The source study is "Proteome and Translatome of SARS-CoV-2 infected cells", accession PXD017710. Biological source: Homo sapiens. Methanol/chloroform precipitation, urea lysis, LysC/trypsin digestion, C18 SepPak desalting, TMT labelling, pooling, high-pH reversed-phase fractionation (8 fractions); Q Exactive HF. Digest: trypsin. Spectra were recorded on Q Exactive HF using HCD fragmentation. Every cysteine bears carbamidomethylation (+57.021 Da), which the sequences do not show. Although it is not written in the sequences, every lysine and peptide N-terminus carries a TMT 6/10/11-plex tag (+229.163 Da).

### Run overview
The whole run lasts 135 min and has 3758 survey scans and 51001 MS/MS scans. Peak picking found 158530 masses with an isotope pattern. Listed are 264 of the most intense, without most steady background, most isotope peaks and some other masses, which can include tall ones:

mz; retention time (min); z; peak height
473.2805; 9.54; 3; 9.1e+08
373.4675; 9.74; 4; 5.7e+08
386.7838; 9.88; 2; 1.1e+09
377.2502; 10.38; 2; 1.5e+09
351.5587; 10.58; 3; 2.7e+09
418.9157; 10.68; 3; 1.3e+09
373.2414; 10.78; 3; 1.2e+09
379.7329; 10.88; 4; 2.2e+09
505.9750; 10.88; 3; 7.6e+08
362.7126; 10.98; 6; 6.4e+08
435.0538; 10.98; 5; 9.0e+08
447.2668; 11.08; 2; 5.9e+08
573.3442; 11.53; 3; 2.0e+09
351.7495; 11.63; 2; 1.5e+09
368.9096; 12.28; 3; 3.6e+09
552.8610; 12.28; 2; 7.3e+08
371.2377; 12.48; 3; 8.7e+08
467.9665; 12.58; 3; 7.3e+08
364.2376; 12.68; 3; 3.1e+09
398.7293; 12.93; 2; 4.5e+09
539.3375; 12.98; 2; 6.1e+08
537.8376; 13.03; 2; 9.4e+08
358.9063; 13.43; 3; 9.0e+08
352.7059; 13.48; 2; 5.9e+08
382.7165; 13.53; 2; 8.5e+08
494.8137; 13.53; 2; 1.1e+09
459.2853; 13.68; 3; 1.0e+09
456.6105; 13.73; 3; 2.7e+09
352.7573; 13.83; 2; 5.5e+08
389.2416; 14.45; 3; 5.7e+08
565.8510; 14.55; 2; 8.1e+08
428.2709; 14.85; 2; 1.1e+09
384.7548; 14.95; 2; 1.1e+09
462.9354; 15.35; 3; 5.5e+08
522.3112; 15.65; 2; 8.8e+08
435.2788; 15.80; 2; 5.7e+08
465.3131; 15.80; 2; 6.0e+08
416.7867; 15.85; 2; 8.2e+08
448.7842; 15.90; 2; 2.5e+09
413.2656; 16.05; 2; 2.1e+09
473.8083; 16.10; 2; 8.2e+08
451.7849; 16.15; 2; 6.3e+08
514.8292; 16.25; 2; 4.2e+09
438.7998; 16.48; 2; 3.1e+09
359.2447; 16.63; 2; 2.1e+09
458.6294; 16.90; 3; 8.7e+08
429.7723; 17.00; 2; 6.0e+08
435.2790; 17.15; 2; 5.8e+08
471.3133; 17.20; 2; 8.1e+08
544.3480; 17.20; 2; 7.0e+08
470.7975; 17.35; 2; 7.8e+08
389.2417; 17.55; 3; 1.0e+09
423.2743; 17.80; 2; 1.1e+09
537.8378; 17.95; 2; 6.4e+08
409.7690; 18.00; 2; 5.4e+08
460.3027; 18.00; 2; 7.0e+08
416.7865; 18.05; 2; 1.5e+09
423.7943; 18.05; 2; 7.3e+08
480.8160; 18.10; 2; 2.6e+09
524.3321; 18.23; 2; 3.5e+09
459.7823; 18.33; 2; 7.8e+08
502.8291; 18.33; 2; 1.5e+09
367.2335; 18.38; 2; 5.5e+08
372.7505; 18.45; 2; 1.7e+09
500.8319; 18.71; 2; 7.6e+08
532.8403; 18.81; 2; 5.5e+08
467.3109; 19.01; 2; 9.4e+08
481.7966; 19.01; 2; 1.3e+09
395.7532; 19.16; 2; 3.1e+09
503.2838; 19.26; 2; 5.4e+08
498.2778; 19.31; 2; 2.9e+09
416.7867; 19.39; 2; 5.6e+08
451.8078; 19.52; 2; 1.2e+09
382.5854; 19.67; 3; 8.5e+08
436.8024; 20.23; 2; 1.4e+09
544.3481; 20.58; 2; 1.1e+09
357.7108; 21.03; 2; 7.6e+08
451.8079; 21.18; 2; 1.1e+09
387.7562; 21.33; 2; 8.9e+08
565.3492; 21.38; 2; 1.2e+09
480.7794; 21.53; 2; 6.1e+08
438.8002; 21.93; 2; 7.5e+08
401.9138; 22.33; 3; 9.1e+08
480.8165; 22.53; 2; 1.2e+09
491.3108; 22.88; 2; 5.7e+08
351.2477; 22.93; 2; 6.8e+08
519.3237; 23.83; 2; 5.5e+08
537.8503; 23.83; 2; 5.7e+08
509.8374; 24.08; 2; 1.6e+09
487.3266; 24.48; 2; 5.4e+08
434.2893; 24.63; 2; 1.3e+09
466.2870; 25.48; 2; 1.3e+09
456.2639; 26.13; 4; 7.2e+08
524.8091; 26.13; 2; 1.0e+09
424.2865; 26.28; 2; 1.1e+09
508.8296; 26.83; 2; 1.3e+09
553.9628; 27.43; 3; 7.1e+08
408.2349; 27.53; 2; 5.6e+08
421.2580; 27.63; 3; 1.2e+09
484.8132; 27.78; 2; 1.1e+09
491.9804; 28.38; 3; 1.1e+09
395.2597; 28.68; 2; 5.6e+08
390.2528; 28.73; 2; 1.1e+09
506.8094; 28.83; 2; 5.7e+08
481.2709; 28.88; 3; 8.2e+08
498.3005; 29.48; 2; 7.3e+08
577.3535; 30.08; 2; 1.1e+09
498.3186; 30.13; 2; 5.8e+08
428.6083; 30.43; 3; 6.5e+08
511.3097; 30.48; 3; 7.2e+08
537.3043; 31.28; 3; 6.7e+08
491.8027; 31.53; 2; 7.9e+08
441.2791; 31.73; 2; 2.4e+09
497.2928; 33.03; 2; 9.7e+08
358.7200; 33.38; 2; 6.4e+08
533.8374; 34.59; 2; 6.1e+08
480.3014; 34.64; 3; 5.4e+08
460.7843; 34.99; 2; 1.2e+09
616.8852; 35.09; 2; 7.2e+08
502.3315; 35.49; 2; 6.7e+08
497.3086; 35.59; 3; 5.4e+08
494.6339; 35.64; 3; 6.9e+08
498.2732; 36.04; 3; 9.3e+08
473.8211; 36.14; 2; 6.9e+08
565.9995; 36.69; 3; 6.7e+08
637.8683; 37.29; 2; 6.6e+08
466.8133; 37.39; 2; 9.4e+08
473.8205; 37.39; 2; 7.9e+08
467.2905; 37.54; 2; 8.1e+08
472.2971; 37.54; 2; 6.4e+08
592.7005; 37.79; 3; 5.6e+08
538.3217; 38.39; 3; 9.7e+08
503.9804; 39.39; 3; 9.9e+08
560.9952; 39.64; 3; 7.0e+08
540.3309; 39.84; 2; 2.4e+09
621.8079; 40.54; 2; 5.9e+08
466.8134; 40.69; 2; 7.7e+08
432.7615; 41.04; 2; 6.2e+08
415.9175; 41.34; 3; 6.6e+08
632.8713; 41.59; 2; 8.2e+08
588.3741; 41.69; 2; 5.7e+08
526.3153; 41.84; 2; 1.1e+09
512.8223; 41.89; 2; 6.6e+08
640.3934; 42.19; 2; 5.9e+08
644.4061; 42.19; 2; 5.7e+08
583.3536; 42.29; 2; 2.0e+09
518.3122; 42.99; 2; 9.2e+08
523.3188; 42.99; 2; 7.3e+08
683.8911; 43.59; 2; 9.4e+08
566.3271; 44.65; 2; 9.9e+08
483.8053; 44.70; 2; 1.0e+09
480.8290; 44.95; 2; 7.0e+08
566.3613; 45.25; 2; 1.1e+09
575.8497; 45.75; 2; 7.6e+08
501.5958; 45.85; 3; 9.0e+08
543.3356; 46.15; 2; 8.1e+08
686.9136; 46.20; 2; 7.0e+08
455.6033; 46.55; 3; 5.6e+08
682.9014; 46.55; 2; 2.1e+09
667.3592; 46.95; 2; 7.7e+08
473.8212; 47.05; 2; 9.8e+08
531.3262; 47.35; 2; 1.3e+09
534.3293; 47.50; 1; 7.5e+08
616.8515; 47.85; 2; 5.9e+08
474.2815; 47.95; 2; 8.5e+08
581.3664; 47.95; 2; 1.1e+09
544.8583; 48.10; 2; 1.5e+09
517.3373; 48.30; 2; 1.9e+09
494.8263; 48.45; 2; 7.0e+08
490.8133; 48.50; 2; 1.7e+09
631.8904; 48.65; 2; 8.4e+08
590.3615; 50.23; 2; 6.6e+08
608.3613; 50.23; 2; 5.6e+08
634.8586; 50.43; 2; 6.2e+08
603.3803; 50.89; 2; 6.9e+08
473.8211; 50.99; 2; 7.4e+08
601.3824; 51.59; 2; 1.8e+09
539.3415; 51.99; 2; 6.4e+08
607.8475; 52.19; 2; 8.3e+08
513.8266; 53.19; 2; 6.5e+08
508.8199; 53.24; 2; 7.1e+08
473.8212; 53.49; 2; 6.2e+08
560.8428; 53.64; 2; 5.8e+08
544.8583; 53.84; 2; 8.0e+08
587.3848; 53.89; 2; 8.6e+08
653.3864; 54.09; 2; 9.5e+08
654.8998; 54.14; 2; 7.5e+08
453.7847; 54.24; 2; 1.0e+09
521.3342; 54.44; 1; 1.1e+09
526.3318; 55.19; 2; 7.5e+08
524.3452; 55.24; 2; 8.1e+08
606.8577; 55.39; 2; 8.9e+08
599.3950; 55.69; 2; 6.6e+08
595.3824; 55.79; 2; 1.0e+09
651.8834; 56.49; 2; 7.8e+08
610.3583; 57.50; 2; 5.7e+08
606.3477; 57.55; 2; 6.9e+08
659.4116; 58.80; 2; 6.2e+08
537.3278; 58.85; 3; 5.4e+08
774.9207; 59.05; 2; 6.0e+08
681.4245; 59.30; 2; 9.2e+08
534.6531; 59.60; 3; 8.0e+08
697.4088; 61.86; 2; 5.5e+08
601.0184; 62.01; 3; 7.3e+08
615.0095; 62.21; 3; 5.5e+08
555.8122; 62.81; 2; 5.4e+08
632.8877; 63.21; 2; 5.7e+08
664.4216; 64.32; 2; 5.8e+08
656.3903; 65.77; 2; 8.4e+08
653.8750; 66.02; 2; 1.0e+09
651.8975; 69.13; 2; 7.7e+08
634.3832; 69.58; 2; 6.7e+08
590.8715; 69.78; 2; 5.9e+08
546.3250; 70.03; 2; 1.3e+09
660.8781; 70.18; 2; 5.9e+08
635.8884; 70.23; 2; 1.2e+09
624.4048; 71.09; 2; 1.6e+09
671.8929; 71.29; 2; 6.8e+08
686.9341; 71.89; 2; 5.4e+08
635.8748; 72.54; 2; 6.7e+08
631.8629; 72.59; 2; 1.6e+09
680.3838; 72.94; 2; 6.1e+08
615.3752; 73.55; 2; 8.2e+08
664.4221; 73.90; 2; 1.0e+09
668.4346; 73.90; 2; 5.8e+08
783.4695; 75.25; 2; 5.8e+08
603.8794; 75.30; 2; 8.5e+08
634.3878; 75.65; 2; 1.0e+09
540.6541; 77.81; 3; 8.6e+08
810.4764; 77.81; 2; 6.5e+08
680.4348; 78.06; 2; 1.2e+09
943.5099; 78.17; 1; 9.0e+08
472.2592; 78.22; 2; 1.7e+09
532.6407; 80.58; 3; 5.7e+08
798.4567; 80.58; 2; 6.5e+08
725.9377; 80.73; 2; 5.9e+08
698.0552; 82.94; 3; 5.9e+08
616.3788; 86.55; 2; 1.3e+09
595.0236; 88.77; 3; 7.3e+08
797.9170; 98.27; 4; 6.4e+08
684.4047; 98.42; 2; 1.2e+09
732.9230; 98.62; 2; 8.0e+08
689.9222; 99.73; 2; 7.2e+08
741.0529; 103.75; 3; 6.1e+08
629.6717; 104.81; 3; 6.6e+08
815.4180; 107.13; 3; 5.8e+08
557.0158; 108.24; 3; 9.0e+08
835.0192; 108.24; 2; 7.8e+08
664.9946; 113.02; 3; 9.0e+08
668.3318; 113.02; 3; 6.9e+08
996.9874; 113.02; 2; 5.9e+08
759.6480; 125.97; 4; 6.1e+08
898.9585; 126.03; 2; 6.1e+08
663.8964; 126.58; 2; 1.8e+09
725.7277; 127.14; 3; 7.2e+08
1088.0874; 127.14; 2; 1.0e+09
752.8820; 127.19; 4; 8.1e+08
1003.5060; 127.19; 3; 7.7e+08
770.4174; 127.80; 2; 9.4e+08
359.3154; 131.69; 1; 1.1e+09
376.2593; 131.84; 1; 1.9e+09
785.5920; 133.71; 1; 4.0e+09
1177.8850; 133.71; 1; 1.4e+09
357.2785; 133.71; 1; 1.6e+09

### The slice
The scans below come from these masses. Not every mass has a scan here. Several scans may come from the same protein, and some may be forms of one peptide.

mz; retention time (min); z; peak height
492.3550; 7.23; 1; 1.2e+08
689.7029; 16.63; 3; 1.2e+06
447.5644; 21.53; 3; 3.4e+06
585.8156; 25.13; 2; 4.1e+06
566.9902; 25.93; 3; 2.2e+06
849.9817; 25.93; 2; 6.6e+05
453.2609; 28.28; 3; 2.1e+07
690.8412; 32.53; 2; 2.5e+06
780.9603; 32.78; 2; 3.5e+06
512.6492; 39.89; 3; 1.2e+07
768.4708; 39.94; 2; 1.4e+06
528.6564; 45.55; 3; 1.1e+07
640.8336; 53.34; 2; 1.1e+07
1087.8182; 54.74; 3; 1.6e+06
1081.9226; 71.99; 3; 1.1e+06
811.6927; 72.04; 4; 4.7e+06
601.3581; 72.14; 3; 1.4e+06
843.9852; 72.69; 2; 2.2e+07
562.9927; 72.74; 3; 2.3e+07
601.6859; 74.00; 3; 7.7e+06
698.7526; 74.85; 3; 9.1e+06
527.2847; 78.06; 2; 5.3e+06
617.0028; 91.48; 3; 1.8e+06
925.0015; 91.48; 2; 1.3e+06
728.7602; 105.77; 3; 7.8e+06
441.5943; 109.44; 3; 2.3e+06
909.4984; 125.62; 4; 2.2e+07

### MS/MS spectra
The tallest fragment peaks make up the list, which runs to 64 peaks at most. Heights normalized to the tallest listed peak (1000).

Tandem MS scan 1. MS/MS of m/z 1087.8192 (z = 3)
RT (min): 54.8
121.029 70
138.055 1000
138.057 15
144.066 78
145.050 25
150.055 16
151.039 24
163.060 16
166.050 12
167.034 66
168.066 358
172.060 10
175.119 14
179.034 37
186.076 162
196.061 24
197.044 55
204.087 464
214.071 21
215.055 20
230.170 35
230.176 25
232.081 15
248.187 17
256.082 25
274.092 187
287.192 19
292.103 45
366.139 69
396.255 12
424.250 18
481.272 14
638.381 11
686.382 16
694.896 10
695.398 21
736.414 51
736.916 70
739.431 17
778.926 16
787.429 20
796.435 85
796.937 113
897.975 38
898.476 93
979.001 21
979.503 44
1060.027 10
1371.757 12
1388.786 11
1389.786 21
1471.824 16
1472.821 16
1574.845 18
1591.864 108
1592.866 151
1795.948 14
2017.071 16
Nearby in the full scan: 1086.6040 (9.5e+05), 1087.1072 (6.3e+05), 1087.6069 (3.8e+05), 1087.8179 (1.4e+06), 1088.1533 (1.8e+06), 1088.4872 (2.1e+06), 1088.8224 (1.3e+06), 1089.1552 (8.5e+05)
Annotation:
mz,ion
138.055,HexNAc fragment
144.066,HexNAc fragment
168.066,HexNAc-2H2O
175.119,y1
186.076,HexNAc-H2O
204.087,HexNAc
230.170,intact tag
274.092,NeuAc-H2O
287.192,b1
292.103,NeuAc
366.139,HexHexNAc
396.255,a2
424.250,b2
638.381,b4
694.896,Y0++
739.431,b5
796.435,Y1++
796.937,Y1++ isotope
897.975,Y2++
979.001,Y3++
979.503,Y3++ isotope
1060.027,Y4++
1388.786,Y0
1591.864,Y1
1592.866,Y1 isotope
Ranking:
1. GHTLTLN[Glycan:HexNAc3Hex6NeuAc1]FTR - 0.90
From: Lysosome-associated membrane glycoprotein 1 (LAMP1, P11279)

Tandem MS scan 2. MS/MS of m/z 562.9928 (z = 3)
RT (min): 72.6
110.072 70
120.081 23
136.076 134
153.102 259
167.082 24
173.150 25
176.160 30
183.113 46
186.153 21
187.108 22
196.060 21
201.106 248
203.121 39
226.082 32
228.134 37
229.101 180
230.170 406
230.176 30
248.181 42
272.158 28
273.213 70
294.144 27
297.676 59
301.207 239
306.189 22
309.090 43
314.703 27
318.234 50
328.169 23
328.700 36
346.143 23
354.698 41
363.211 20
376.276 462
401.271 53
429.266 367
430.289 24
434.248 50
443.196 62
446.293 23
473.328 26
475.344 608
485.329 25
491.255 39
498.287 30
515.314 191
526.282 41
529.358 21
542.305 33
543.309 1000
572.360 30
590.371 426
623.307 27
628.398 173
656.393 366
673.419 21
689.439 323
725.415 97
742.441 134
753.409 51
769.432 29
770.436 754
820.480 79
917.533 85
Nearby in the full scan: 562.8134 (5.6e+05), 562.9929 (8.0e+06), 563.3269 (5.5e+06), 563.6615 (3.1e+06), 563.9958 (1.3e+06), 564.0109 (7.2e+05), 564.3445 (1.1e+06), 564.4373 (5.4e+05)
Annotation:
mz,ion
201.106,internal-PM-CO
228.134,internal-NL
229.101,internal-PM
230.170,intact tag
273.213,a1
301.207,b1
328.169,internal-PMV
346.143,internal-MVD
376.276,y1
401.271,a2
429.266,b2
443.196,internal-PMVD
475.344,y2
515.314,a3
526.282,b3-NH3
543.309,b3
572.360,y3-H2O
590.371,y3
628.398,a4
656.393,b4
689.439,y4
742.441,a5
753.409,b5-NH3
770.436,b5
820.480,y5
917.533,y6
Ranking:
1. AQNLNPMVDVK - 0.99
From: SUMO-activating enzyme subunit 1 (SAE1, Q9UBE0)

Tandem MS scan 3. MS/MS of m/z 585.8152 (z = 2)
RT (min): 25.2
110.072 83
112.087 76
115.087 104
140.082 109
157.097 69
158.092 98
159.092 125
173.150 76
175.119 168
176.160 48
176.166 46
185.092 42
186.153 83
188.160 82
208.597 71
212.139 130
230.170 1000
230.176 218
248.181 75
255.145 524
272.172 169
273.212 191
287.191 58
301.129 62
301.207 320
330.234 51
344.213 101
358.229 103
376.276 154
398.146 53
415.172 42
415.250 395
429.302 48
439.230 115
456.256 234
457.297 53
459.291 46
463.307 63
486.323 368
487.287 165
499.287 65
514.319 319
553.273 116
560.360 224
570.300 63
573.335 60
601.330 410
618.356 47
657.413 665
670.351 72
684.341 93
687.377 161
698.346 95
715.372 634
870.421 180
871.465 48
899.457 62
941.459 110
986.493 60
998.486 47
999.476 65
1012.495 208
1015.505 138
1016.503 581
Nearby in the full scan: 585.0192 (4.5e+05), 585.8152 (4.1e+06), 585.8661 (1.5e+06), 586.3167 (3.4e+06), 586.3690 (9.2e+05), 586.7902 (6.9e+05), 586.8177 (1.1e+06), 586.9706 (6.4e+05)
Annotation:
mz,ion
112.087,imm R-NH3
158.092,y1-NH3
159.092,imm W
175.119,y1
230.170,intact tag
255.145,y2-NH3
272.172,y2
273.212,a1
301.207,b1
415.172,internal-WNN
439.230,y4-NH3
456.256,y4
459.291,a2
487.287,b2
553.273,y5-NH3
570.300,y5
573.335,a3
601.330,b3
684.341,y6
687.377,a4
698.346,b4-NH3
715.372,b4
870.421,y7
871.465,a6
899.457,b6
Ranking:
1. AWNNPSPR - 0.99
From: Ribosomal biogenesis protein LAS1L (LAS1L, Q9Y4W2)

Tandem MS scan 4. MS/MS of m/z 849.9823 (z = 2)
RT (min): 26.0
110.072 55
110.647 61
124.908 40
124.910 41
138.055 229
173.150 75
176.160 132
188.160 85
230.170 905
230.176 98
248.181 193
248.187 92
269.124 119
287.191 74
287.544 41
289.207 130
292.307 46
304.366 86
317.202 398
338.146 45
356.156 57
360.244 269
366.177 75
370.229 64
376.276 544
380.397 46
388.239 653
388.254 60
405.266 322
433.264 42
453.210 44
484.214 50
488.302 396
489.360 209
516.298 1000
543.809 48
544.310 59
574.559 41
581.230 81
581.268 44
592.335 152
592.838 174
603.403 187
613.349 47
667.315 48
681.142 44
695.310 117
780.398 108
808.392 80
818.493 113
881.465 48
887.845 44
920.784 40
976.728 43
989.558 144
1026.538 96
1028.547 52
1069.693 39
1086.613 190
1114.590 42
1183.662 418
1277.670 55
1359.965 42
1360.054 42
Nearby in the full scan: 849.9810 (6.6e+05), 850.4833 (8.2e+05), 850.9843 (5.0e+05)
Annotation:
mz,ion
230.170,intact tag
269.124,internal-PGN
289.207,a1
317.202,b1
356.156,internal-PGNS
360.244,a2
366.177,internal-PPGN
370.229,b2-H2O
376.276,y1
388.239,b2
453.210,internal-PPGNS
484.214,internal-PGNSQ
488.302,a3
489.360,y2
516.298,b3
543.809,y8++
544.310,y8++ isotope
581.268,internal-PPGNSQ
592.335,y9++
592.838,y9++ isotope
603.403,y3
613.349,b4
818.493,y5
881.465,b7
989.558,y7
1086.613,y8
1183.662,y9
Ranking:
1. SAQPPGNSQNIK - 0.99
From: Transforming acidic coiled-coil-containing protein 2 (TACC2, O95359)

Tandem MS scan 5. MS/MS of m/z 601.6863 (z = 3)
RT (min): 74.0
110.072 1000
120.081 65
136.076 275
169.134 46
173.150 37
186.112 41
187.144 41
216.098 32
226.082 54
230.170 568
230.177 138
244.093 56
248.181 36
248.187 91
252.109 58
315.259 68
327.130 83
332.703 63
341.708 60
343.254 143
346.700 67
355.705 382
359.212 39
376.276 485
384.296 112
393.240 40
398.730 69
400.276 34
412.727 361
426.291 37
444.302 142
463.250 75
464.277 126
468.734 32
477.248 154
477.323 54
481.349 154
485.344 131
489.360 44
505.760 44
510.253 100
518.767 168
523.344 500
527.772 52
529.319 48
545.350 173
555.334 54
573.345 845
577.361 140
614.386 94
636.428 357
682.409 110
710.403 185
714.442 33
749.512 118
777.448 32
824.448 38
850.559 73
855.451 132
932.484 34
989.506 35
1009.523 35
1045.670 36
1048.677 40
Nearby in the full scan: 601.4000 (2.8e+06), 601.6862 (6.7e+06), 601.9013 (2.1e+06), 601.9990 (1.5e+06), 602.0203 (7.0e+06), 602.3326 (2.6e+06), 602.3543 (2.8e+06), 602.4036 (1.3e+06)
Annotation:
mz,ion
110.072,imm H
120.081,imm F
216.098,internal-NE-CO
226.082,internal-NE-H2O
230.170,intact tag
244.093,internal-NE
252.109,internal-HN
315.259,a1
343.254,b1
346.700,b4-H2O++
355.705,b4++
376.276,y1
412.727,b5++
426.291,b2-H2O
444.302,b2
468.734,b6-NH3++
477.248,b6++
518.767,b7-H2O++
523.344,y2
527.772,b7++
545.350,a3
555.334,b3-H2O
573.345,b3
636.428,y3
682.409,a4
710.403,b4
749.512,y4
824.448,b5
850.559,y5
Ranking:
1. LTEHNETILFK - 0.99
From: Supervillin (SVIL, O95425)

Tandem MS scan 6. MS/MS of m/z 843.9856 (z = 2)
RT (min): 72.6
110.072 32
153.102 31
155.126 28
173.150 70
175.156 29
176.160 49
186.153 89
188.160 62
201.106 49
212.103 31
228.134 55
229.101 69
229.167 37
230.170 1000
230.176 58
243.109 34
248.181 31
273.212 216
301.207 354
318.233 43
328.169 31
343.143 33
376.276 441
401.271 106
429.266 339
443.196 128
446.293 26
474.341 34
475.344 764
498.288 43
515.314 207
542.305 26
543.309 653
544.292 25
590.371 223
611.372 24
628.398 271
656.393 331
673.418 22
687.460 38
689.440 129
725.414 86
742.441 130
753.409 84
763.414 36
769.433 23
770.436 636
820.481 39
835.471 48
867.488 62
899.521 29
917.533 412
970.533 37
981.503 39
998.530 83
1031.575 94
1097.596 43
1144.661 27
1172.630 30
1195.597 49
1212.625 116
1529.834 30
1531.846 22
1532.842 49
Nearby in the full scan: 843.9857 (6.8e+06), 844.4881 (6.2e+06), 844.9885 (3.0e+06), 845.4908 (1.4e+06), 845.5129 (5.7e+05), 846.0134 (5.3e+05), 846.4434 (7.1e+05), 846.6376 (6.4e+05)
Same neutral mass as scan 2, in a different charge state and at about the same time. Recurring here: scan 2's b4, b5, y1, y2, y3, y4, y5 and y6.
Annotation:
mz,ion
201.106,internal-PM-CO
212.103,internal-NP
228.134,internal-NL
229.101,internal-PM
230.170,intact tag
243.109,internal-QN
273.212,a1
301.207,b1
328.169,internal-PMV
343.143,internal-NPM
376.276,y1
401.271,a2
429.266,b2
443.196,internal-PMVD
475.344,y2
515.314,a3
543.309,b3
590.371,y3
628.398,a4
656.393,b4
689.440,y4
742.441,a5
753.409,b5-NH3
770.436,b5
820.481,y5
835.471,parent-NH3++
867.488,b6
899.521,y6-H2O
917.533,y6
970.533,a7
981.503,b7-NH3
998.530,b7
1031.575,y7
1097.596,b8
1144.661,y8
1195.597,b9-NH3
1212.625,b9
Ranking:
1. AQNLNPMVDVK - 0.99
From: SUMO-activating enzyme subunit 1 (SAE1, Q9UBE0)

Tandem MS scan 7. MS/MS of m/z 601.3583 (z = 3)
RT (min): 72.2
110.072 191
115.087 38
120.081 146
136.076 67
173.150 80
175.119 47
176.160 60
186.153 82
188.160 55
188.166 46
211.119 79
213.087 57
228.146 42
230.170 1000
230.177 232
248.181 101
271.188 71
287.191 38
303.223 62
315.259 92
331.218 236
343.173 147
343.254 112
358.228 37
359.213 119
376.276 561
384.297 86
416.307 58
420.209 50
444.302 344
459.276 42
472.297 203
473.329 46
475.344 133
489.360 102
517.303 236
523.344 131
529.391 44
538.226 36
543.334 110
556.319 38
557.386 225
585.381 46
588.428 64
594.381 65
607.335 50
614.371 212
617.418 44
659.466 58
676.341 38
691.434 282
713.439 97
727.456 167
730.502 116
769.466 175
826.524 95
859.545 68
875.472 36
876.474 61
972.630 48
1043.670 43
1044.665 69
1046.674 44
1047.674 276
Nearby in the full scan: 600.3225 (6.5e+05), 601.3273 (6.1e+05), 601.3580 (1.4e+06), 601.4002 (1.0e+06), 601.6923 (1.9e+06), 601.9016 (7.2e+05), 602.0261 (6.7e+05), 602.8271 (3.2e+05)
Annotation:
mz,ion
120.081,imm F
230.170,intact tag
303.223,a1
331.218,b1
343.173,internal-DAR
376.276,y1
416.307,a2
444.302,b2
517.303,y7++
523.344,y2
529.391,a3
556.319,b8++
557.386,b3
594.381,y3
691.434,y4
769.466,b5
Ranking:
1. TILPDARDPAFK - 0.99
From: Lysosome-associated membrane glycoprotein 1 (LAMP1, P11279)

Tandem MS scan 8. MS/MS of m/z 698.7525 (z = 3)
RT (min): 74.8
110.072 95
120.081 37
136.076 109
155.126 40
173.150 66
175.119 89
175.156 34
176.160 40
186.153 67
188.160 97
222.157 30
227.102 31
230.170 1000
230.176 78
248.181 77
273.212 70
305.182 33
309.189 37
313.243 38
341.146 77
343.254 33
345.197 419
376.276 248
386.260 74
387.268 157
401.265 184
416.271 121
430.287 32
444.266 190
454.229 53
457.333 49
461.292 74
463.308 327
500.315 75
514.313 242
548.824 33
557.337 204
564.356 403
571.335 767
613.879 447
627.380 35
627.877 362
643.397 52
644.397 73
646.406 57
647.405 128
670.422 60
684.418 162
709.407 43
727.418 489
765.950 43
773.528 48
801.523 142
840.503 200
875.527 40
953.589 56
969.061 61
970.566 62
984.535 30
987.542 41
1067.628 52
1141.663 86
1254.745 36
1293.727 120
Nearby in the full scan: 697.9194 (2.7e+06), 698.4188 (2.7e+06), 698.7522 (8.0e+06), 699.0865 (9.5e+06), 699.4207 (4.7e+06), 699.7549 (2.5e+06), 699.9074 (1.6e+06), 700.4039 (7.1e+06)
Annotation:
mz,ion
136.076,imm Y
227.102,internal-PE
230.170,intact tag
341.146,internal-PEN
345.197,b1
376.276,y1
401.265,b3++
416.271,a2
444.266,b2
454.229,internal-PENL
457.333,internal-VK
463.308,y2
514.313,b5++
564.356,y3
571.335,b6++
627.877,b7++
684.418,b8++
709.407,y4-H2O
727.418,y4
765.950,b9++
773.528,a3
801.523,b3
840.503,y5
875.527,y11++
953.589,y6
1067.628,y7
1141.663,b6
1254.745,b7
1293.727,y9
Ranking:
1. DVKPENLLYTSK - 0.99
From: MAP kinase-activated protein kinase 2 (MAPKAPK2, P49137) (or a close relative)

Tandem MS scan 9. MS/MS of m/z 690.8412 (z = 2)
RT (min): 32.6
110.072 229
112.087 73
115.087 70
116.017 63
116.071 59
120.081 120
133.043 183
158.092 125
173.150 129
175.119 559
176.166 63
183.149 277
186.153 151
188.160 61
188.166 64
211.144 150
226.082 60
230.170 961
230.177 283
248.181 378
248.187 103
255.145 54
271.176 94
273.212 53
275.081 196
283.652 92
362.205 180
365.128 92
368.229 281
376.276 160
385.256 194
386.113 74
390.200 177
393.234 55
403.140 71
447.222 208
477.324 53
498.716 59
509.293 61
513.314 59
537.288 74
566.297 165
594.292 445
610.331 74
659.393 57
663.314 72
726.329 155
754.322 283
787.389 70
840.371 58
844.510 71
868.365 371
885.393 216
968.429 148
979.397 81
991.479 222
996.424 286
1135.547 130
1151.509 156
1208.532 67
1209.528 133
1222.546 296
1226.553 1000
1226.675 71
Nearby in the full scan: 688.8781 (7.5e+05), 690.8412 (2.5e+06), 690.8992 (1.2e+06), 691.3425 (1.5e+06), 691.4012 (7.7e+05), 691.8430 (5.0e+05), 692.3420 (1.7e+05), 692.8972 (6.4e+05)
Annotation:
mz,ion
112.087,imm R-NH3
120.081,imm F
133.043,imm C(cam)
158.092,y1-NH3
175.119,y1
230.170,intact tag
271.176,y2-NH3
362.205,a1
365.128,internal-GFC
368.229,y3-NH3
385.256,y3
390.200,b1
403.140,internal-CNQ
447.222,b2
513.314,y4
566.297,a3
594.292,b3
610.331,y5-NH3
726.329,a4
754.322,b4
787.389,y6
840.371,a5
868.365,b5
968.429,a6
979.397,b6-NH3
991.479,y8
996.424,b6
Ranking:
1. CGFCNQPIR - 0.99
From: Transforming growth factor beta-1-induced transcript 1 protein (TGFB1I1, O43294)

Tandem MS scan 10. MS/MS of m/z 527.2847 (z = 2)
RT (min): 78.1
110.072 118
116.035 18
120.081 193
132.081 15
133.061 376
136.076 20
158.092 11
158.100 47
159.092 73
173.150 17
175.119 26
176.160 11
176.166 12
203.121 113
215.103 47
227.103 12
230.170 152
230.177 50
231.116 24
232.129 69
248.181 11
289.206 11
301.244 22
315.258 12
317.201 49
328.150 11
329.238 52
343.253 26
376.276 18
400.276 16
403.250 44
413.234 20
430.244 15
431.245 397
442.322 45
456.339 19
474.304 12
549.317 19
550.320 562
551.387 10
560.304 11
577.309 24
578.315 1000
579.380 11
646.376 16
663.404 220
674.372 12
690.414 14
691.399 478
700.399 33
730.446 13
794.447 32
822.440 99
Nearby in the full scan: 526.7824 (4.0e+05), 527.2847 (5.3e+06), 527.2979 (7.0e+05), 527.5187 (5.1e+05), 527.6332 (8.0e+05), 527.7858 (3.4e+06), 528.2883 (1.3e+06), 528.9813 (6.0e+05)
Annotation:
mz,ion
116.035,y1-NH3
120.081,imm F
133.061,y1
203.121,internal-MV-CO
215.103,y2-NH3
230.170,intact tag
231.116,internal-MV
232.129,y2
289.206,a1
317.201,b1
403.250,a2
413.234,b2-H2O
431.245,b2
550.320,a3
560.304,b3-H2O
578.315,b3
663.404,a4
674.372,b4-NH3
691.399,b4
794.447,a5
822.440,b5
Ranking:
1. SNFIMVN - 0.99
From: Negative elongation factor C/D (NELFCD, Q8IXH7)

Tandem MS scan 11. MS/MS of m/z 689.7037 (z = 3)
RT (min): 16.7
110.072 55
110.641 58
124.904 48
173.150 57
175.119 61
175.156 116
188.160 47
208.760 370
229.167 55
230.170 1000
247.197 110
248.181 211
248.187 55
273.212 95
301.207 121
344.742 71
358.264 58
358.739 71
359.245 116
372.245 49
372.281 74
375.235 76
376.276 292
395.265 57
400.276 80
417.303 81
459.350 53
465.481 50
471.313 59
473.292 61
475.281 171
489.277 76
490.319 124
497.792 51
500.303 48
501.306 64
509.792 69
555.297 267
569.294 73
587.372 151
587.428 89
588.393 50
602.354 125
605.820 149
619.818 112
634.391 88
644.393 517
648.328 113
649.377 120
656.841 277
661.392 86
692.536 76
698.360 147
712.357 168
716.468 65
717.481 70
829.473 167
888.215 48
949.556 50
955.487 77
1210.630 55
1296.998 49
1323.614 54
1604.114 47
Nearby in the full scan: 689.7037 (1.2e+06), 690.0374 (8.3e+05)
Annotation:
mz,ion
230.170,intact tag
358.264,y1-H2O
358.739,b2++
376.276,y1
473.292,y2-NH3
489.277,b4++
490.319,y2
569.294,b5++
587.372,y3
587.428,b1
619.818,b6++
644.393,y4
648.328,b7++
712.357,b8++
716.468,b2
829.473,y6
Ranking:
1. KETCCTGQGPNK - 0.99
From: Transforming acidic coiled-coil-containing protein 2 (TACC2, O95359)

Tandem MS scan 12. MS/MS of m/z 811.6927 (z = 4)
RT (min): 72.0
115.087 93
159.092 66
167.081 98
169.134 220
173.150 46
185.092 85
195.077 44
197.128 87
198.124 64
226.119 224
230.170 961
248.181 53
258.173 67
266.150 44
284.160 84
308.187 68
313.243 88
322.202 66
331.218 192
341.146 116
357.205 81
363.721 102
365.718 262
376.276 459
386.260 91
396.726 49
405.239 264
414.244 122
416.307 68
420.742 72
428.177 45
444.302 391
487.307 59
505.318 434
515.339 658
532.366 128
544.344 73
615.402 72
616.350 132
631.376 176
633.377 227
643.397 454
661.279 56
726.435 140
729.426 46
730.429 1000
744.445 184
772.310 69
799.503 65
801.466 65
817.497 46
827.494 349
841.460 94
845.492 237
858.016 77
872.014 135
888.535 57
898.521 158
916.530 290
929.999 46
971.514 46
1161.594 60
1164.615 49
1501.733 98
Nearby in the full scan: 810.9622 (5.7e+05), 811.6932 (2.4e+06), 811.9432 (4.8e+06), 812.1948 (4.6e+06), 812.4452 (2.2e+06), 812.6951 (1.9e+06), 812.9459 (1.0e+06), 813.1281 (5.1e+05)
Annotation:
mz,ion
159.092,imm W
169.134,internal-PV-CO
197.128,internal-PV
198.124,internal-PQ-CO
226.119,internal-PQ
230.170,intact tag
266.150,internal-PVS-H2O
284.160,internal-PVS
308.187,y3-H2O++
331.218,b1
341.146,internal-PQD
357.205,y4-NH3++
365.718,y4++
376.276,y1
416.307,a2
420.742,y5-H2O++
428.177,internal-PQDS
444.302,b2
487.307,y2-H2O
505.318,y2
515.339,b3
544.344,internal-WK
615.402,a4
616.350,y3-NH3
631.376,internal-SWK
633.377,y3
643.397,b4
726.435,b5-H2O
730.429,y4
744.445,b5
817.497,a6
827.494,internal-PVSWK
841.460,y5-NH3
845.492,b6
872.014,b12++
888.535,a7
898.521,b7-H2O
916.530,b7
929.999,y12++
1161.594,y8
1164.615,y16++
1501.733,y11
Ranking:
1. TIAQTTAPVSWKPQDSSEQPQEK - 0.99
From: Supervillin (SVIL, O95425)

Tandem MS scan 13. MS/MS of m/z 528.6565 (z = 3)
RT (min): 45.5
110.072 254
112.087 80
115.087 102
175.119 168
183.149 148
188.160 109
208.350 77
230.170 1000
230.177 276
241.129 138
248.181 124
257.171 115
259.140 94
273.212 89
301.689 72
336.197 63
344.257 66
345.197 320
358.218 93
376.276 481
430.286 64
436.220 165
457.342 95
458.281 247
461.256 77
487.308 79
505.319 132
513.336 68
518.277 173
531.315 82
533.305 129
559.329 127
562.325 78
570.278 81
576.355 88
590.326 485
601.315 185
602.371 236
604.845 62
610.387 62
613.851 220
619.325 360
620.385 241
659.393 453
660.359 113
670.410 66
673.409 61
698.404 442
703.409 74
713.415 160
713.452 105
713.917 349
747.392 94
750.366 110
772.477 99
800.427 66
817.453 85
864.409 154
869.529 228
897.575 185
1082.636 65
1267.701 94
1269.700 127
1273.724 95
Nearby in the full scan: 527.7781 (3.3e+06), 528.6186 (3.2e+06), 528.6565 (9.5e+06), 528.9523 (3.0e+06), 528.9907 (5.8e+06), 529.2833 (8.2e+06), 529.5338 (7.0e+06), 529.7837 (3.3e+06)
Annotation:
mz,ion
112.087,imm R-NH3
230.170,intact tag
301.689,y3++
345.197,b1
358.218,b4++
376.276,y1
430.286,a2
458.281,b2
487.308,y2-H2O
505.319,y2
531.315,b8-H2O++
559.329,b3
602.371,y3
604.845,b9++
620.385,y9++
659.393,y4
698.404,b4-NH3
772.477,y5
869.529,y6
Ranking:
1. DLTRPLGPEK - 0.99
From: Transforming acidic coiled-coil-containing protein 2 (TACC2, O95359)

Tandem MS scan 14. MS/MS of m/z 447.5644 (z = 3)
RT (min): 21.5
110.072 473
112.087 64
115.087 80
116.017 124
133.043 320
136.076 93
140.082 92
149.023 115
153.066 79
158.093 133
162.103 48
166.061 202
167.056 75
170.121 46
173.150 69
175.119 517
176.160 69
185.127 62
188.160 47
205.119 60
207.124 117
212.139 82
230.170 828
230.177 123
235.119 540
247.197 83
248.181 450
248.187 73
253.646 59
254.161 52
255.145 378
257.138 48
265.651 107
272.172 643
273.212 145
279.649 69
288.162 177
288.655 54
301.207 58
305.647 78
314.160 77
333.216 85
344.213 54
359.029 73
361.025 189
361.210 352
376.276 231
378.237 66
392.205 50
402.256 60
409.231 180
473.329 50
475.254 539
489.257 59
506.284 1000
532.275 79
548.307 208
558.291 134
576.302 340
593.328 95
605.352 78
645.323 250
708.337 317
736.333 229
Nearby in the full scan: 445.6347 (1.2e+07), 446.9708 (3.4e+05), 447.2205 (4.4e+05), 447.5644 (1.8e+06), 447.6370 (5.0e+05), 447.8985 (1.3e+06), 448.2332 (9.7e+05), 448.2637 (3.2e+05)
Annotation:
mz,ion
110.072,imm H
112.087,imm R-NH3
133.043,imm C(cam)
158.093,y1-NH3
175.119,y1
205.119,y3++
207.124,internal-PH-CO
230.170,intact tag
235.119,internal-PH
253.646,y4++
254.161,y2-H2O
255.145,y2-NH3
272.172,y2
333.216,a1
361.210,b1
392.205,y3-NH3
409.231,y3
475.254,b2
489.257,y4-NH3
506.284,y4
548.307,a3
558.291,b3-H2O
576.302,b3
605.352,y5
708.337,a4
736.333,b4
Ranking:
1. MNTCVPHPR - 0.99
From: Condensin-2 complex subunit H2 (NCAPH2, Q6IBW4)

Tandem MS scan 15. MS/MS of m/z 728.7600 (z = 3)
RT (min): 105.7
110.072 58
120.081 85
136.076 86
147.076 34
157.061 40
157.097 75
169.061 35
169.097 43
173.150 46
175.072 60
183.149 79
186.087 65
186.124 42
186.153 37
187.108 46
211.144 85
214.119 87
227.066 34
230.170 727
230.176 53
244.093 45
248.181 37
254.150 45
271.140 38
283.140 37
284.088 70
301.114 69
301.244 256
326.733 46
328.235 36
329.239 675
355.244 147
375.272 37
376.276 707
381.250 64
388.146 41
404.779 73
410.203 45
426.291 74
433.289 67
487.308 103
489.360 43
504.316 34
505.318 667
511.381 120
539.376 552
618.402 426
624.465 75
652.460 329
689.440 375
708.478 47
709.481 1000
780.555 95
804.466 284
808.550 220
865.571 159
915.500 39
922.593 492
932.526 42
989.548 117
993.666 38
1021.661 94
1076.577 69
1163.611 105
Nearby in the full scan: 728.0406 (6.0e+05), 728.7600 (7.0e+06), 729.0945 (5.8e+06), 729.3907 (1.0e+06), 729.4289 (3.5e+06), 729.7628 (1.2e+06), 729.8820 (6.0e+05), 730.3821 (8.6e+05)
Annotation:
mz,ion
147.076,internal-SS-CO
157.061,internal-SS-H2O
157.097,internal-GV
169.097,internal-VS-H2O
175.072,internal-SS
183.149,internal-PI-CO
186.087,internal-GQ
187.108,internal-VS
211.144,internal-PI
214.119,internal-GVG
230.170,intact tag
244.093,internal-QD
271.140,internal-GVGG
301.114,internal-GQD
301.244,a1
329.239,b1
376.276,y1
381.250,internal-PIIG
388.146,internal-SGQD
426.291,b2
487.308,y2-H2O
505.318,y2
511.381,a3
539.376,b3
618.402,y3
624.465,a4
652.460,b4
689.440,y4
709.481,b5
780.555,a6
804.466,y5
808.550,b6
865.571,b7
915.500,y6-NH3
922.593,b8
932.526,y6
989.548,y7
993.666,a9
1021.661,b9
1076.577,y8
1163.611,y9
Ranking:
1. VPIIGVGGVSSGQDALEK - 0.99
From: Dihydroorotate dehydrogenase (quinone), mitochondrial (DHODH, Q02127)

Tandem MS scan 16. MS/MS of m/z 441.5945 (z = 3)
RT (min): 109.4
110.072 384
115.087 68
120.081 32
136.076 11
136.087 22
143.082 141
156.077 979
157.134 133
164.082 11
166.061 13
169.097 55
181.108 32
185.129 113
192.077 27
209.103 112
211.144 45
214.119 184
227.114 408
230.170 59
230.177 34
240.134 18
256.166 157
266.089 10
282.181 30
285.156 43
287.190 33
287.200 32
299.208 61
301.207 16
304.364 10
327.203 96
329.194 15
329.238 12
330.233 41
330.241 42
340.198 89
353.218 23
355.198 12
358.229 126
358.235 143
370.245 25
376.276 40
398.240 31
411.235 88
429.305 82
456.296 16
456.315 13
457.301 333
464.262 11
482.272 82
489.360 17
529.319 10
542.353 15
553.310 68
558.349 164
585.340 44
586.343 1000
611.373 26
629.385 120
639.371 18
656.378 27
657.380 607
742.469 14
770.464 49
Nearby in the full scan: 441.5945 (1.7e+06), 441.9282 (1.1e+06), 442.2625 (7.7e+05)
Annotation:
mz,ion
110.072,imm H
115.087,internal-AA-CO
143.082,internal-AA
156.077,y1
157.134,internal-AL-CO
185.129,internal-AL
209.103,y2-H2O
214.119,internal-AAA
227.114,y2
230.170,intact tag
256.166,b3-NH3++
301.207,b1
327.203,internal-AAAL
340.198,y3
411.235,y4
482.272,y5
553.310,y6
Ranking:
1. ARALEAAALAH - 0.85
From: MAP kinase-activated protein kinase 2 (MAPKAPK2, P49137)

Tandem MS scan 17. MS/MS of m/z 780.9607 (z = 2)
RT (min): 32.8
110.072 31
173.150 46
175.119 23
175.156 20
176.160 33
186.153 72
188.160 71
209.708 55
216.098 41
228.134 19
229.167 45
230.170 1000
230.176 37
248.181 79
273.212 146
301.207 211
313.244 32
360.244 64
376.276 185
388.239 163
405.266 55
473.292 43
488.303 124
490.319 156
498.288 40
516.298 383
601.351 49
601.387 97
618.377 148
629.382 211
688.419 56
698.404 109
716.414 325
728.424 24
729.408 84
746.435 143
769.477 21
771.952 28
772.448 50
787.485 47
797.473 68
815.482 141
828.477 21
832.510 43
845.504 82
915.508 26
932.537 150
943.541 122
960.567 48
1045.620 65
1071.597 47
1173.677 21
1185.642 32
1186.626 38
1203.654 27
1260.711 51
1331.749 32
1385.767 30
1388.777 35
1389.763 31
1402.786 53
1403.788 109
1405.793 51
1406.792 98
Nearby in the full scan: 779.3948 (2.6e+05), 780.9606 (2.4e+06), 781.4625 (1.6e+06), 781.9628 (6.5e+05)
Annotation:
mz,ion
216.098,internal-SQ
228.134,internal-VQ
230.170,intact tag
273.212,a1
301.207,b1
360.244,a2
376.276,y1
388.239,b2
473.292,y2-NH3
488.303,a3
490.319,y2
498.288,b3-H2O
516.298,b3
601.351,y3-NH3
601.387,a4
618.377,y3
629.382,b4
688.419,a5
698.404,b5-H2O
716.414,b5
728.424,y4-H2O
729.408,y4-NH3
746.435,y4
771.952,parent-H2O++
772.448,parent-NH3++
787.485,a6
797.473,b6-H2O
815.482,b6
828.477,y5-NH3
845.504,y5
915.508,y6-NH3
932.537,y6
943.541,b7
1045.620,y7
1071.597,b8
1173.677,y8
1185.642,b9
1260.711,y9
Ranking:
1. ASQLSVQQNK - 0.99
From: Zinc finger CCCH domain-containing protein 11A (ZC3H11A, O75152) (or a close relative)

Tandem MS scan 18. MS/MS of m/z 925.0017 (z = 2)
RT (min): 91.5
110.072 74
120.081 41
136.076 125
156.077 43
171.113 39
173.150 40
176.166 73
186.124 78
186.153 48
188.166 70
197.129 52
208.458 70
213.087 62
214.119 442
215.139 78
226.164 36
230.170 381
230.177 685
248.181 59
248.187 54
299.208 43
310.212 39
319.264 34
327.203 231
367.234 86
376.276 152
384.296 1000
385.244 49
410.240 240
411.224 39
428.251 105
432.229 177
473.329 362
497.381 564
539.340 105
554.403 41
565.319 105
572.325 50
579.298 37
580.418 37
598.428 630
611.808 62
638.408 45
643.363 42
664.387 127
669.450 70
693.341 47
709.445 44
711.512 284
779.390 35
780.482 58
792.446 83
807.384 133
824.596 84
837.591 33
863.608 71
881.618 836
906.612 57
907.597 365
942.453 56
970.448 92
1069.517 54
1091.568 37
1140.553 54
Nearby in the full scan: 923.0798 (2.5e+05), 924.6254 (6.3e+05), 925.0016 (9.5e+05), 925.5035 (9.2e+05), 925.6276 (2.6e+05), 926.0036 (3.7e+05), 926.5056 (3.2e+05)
Annotation:
mz,ion
120.081,imm F
136.076,imm Y
230.170,intact tag
376.276,y1
432.229,b2
539.340,y2
579.298,b3
638.408,y3
693.341,b4
709.445,y4
779.390,a5
780.482,y5
807.384,b5
942.453,a6
970.448,b6
1069.517,b7
1140.553,b8
Ranking:
1. SDFNNYVAAVYK - 0.90
From: Phospholipid phosphatase 2 (PLPP2, O43688)

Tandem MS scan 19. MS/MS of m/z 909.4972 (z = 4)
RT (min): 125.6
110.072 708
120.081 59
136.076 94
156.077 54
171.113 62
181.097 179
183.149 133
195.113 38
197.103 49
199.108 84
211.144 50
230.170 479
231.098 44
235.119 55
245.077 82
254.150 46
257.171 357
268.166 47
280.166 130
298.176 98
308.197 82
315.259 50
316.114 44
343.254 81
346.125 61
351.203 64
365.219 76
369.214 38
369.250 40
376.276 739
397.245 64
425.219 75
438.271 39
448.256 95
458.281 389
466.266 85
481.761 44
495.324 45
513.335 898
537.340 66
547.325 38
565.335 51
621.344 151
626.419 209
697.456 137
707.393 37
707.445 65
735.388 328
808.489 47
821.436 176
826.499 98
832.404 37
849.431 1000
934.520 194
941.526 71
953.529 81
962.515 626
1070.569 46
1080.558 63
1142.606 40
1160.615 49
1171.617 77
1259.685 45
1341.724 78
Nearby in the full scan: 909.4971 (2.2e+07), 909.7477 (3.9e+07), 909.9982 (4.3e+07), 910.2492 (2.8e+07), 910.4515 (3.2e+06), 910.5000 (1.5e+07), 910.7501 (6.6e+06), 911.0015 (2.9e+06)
Annotation:
mz,ion
110.072,imm H
120.081,imm F
136.076,imm Y
171.113,internal-IG
181.097,internal-PT-H2O
183.149,internal-IP-CO
195.113,internal-PP
199.108,internal-PT
211.144,internal-IP
230.170,intact tag
231.098,internal-TE
235.119,internal-HP
245.077,internal-ED
257.171,y2++
268.166,internal-PIG
280.166,internal-PTV-H2O
298.176,internal-PTV
308.197,internal-PPI
315.259,a1
316.114,internal-DEA
343.254,b1
346.125,internal-TED
365.219,internal-PPIG
369.214,internal-PIGT
376.276,y1
397.245,internal-PTVV
458.281,b2
466.266,internal-PPIGT
495.324,y2-H2O
513.335,y2
565.335,internal-PPIGTV
621.344,b3
626.419,y3
697.456,y4
707.393,a4
735.388,b4
808.489,y5-H2O
821.436,a5
826.499,y5
832.404,b5-NH3
849.431,b5
934.520,a6
941.526,y6
953.529,y16++
962.515,b6
1070.569,y7
1142.606,b8-H2O
1160.615,b8
1171.617,y8
1259.685,b9
1341.724,y10
Ranking:
1. LDYNNIPTVVFSHPPIGTVGLTEDEAIHK - 0.99
From: Glutathione reductase, mitochondrial (GSR, P00390)

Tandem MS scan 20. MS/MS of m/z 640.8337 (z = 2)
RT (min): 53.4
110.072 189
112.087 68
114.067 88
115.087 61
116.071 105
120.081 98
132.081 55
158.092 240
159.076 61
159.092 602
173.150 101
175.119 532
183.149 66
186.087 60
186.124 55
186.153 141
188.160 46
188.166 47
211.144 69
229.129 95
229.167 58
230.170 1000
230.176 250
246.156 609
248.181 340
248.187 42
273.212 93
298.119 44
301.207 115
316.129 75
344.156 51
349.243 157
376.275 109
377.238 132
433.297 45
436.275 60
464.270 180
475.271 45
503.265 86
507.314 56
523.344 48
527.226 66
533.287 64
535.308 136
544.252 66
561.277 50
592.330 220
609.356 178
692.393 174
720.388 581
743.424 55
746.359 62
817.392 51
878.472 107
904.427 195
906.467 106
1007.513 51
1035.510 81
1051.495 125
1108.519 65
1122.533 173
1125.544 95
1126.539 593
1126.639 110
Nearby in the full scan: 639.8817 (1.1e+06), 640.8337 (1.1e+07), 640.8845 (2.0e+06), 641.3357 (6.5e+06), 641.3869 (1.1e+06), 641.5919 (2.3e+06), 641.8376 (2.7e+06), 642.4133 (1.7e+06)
Annotation:
mz,ion
112.087,imm R-NH3
120.081,imm F
158.092,y1-NH3
159.076,internal-SA
159.092,imm W
175.119,y1
186.087,internal-GQ
229.129,y2-NH3
230.170,intact tag
246.156,y2
298.119,internal-WE-H2O
316.129,internal-WE
344.156,internal-SAGQ
349.243,a1
377.238,b1
436.275,a2
464.270,b2
507.314,a3
535.308,b3
544.252,y4-NH3
561.277,y4
592.330,b4
692.393,a5
720.388,b5
746.359,y6
817.392,y7
878.472,a6
904.427,y8
906.467,b6
1007.513,a7
1035.510,b7
Ranking:
1. FSAGQWEAR - 0.99
From: Ribosomal biogenesis protein LAS1L (LAS1L, Q9Y4W2)

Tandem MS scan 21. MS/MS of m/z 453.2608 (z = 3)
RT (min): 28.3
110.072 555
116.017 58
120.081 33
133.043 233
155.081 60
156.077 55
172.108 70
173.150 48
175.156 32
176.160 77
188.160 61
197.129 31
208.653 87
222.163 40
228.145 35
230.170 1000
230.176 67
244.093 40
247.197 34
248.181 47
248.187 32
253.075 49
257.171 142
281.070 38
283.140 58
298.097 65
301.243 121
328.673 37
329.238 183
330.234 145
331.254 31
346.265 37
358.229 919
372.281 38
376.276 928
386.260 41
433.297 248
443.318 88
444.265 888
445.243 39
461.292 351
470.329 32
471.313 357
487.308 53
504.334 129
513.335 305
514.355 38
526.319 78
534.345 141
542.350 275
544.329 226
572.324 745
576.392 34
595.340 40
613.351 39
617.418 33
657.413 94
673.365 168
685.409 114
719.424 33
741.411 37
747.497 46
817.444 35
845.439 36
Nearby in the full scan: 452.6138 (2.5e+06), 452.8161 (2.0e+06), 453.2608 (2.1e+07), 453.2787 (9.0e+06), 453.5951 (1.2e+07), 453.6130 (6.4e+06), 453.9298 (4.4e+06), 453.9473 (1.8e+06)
Annotation:
mz,ion
110.072,imm H
133.043,imm C(cam)
230.170,intact tag
244.093,internal-DQ
257.171,y2++
298.097,internal-CH
301.243,a1
328.673,y3-NH3++
329.238,b1
376.276,y1
444.265,b2
513.335,y2
544.329,a3
572.324,b3
657.413,a4
673.365,y3
685.409,b4
817.444,a5
845.439,b5
Ranking:
1. VDQICHK - 0.99
From: SUMO-activating enzyme subunit 1 (SAE1, Q9UBE0)
Probable co-eluting peptide: QPASQLQK/3 at m/z 453.28, with y2 504.334, b3 526.319, b4 613.351, y3 617.418, b5 741.411

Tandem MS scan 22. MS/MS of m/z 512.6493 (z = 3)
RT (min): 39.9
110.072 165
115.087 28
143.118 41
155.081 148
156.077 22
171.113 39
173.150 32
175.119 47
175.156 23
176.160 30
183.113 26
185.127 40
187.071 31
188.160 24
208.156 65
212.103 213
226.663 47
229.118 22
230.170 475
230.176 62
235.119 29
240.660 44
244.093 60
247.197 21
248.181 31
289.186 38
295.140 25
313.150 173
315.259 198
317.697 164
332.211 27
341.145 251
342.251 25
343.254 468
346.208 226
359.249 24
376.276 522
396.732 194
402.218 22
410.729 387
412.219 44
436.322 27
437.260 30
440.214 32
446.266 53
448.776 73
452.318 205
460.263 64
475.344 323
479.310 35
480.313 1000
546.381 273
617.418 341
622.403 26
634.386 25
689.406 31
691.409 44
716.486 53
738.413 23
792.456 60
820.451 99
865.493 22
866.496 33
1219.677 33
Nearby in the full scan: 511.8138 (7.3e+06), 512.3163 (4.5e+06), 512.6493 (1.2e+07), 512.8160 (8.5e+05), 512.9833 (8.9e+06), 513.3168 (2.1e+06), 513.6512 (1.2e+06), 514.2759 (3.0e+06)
Annotation:
mz,ion
110.072,imm H
143.118,internal-VA-CO
155.081,internal-PG
171.113,internal-VA
187.071,internal-GE
212.103,internal-PGG
229.118,internal-EV
230.170,intact tag
235.119,internal-HP
240.660,b2++
244.093,internal-GGE
289.186,b3++
315.259,a1
317.697,b4++
341.145,internal-PGGE
343.254,b1
346.208,b5++
359.249,y1-NH3
376.276,y1
410.729,b6++
440.214,internal-PGGEV
452.318,a2
460.263,b7++
475.344,y2
480.313,b2
546.381,y3
617.418,y4
634.386,b4
691.409,b5
716.486,y5
792.456,a6
820.451,b6
Ranking:
1. IHPGGEVAAVK - 0.99
From: Major facilitator superfamily domain-containing protein 10 (MFSD10, Q14728)

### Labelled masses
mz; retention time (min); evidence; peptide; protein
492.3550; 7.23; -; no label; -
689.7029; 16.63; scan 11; KETCCTGQGPNK; TACC2
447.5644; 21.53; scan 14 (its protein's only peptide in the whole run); MNTCVPHPR; NCAPH2 (rests on one peptide)
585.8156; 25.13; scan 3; AWNNPSPR; LAS1L
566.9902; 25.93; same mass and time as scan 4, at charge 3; SAQPPGNSQNIK; TACC2
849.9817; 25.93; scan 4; SAQPPGNSQNIK; TACC2
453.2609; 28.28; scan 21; VDQICHK; SAE1
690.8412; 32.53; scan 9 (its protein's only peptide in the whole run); CGFCNQPIR; TGFB1I1 (rests on one peptide)
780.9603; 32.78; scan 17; ASQLSVQQNK; ZC3H11A (or a close relative)
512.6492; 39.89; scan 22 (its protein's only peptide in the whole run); IHPGGEVAAVK; MFSD10 (rests on one peptide)
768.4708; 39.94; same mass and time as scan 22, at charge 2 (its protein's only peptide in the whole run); IHPGGEVAAVK; MFSD10 (rests on one peptide)
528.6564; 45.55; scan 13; DLTRPLGPEK; TACC2
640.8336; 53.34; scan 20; FSAGQWEAR; LAS1L
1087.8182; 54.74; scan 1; GHTLTLN[Glycan:HexNAc3Hex6NeuAc1]FTR; LAMP1
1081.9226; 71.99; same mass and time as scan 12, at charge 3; TIAQTTAPVSWKPQDSSEQPQEK; SVIL
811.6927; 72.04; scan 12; TIAQTTAPVSWKPQDSSEQPQEK; SVIL
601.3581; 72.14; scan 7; TILPDARDPAFK; LAMP1
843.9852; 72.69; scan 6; AQNLNPMVDVK; SAE1
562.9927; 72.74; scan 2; AQNLNPMVDVK; SAE1
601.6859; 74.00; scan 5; LTEHNETILFK; SVIL
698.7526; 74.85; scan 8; DVKPENLLYTSK; MAPKAPK2 (or a close relative)
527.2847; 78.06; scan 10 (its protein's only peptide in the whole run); SNFIMVN; NELFCD (rests on one peptide)
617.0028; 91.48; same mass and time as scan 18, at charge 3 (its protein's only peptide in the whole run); SDFNNYVAAVYK; PLPP2 (rests on one peptide)
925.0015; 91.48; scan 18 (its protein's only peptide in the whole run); SDFNNYVAAVYK; PLPP2 (rests on one peptide)
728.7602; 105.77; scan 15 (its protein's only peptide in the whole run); VPIIGVGGVSSGQDALEK; DHODH (rests on one peptide)
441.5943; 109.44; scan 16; ARALEAAALAH; MAPKAPK2
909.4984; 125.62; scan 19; LDYNNIPTVVFSHPPIGTVGLTEDEAIHK; GSR

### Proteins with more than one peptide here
- Scans 1 and 7: 2 peptides of Lysosome-associated membrane glycoprotein 1 (LAMP1, P11279). These scans cover residues 97-106 and 308-319 of its 417 residues.
- Scans 2, 6 and 21: 2 peptides of SUMO-activating enzyme subunit 1 (SAE1, Q9UBE0). These scans cover residues 99-109 and 142-148 of its 346 residues.
- Scans 3 and 20: 2 peptides of Ribosomal biogenesis protein LAS1L (LAS1L, Q9Y4W2). These scans cover residues 296-303 and 440-448 of its 734 residues.
- Scans 4, 11 and 13: 3 peptides of Transforming acidic coiled-coil-containing protein 2 (TACC2, O95359). These scans cover residues 21-32, 981-992 and 1441-1450 of its 2948 residues.
- Scans 5 and 12: 2 peptides of Supervillin (SVIL, O95425). These scans cover residues 1073-1095 and 1666-1676 of its 2214 residues.
- Scans 8 and 16: 2 peptides of MAP kinase-activated protein kinase 2 (MAPKAPK2, P49137). These scans cover residues 186-197 and 390-400 of its 400 residues. 1 of the peptides could also come from a close relative.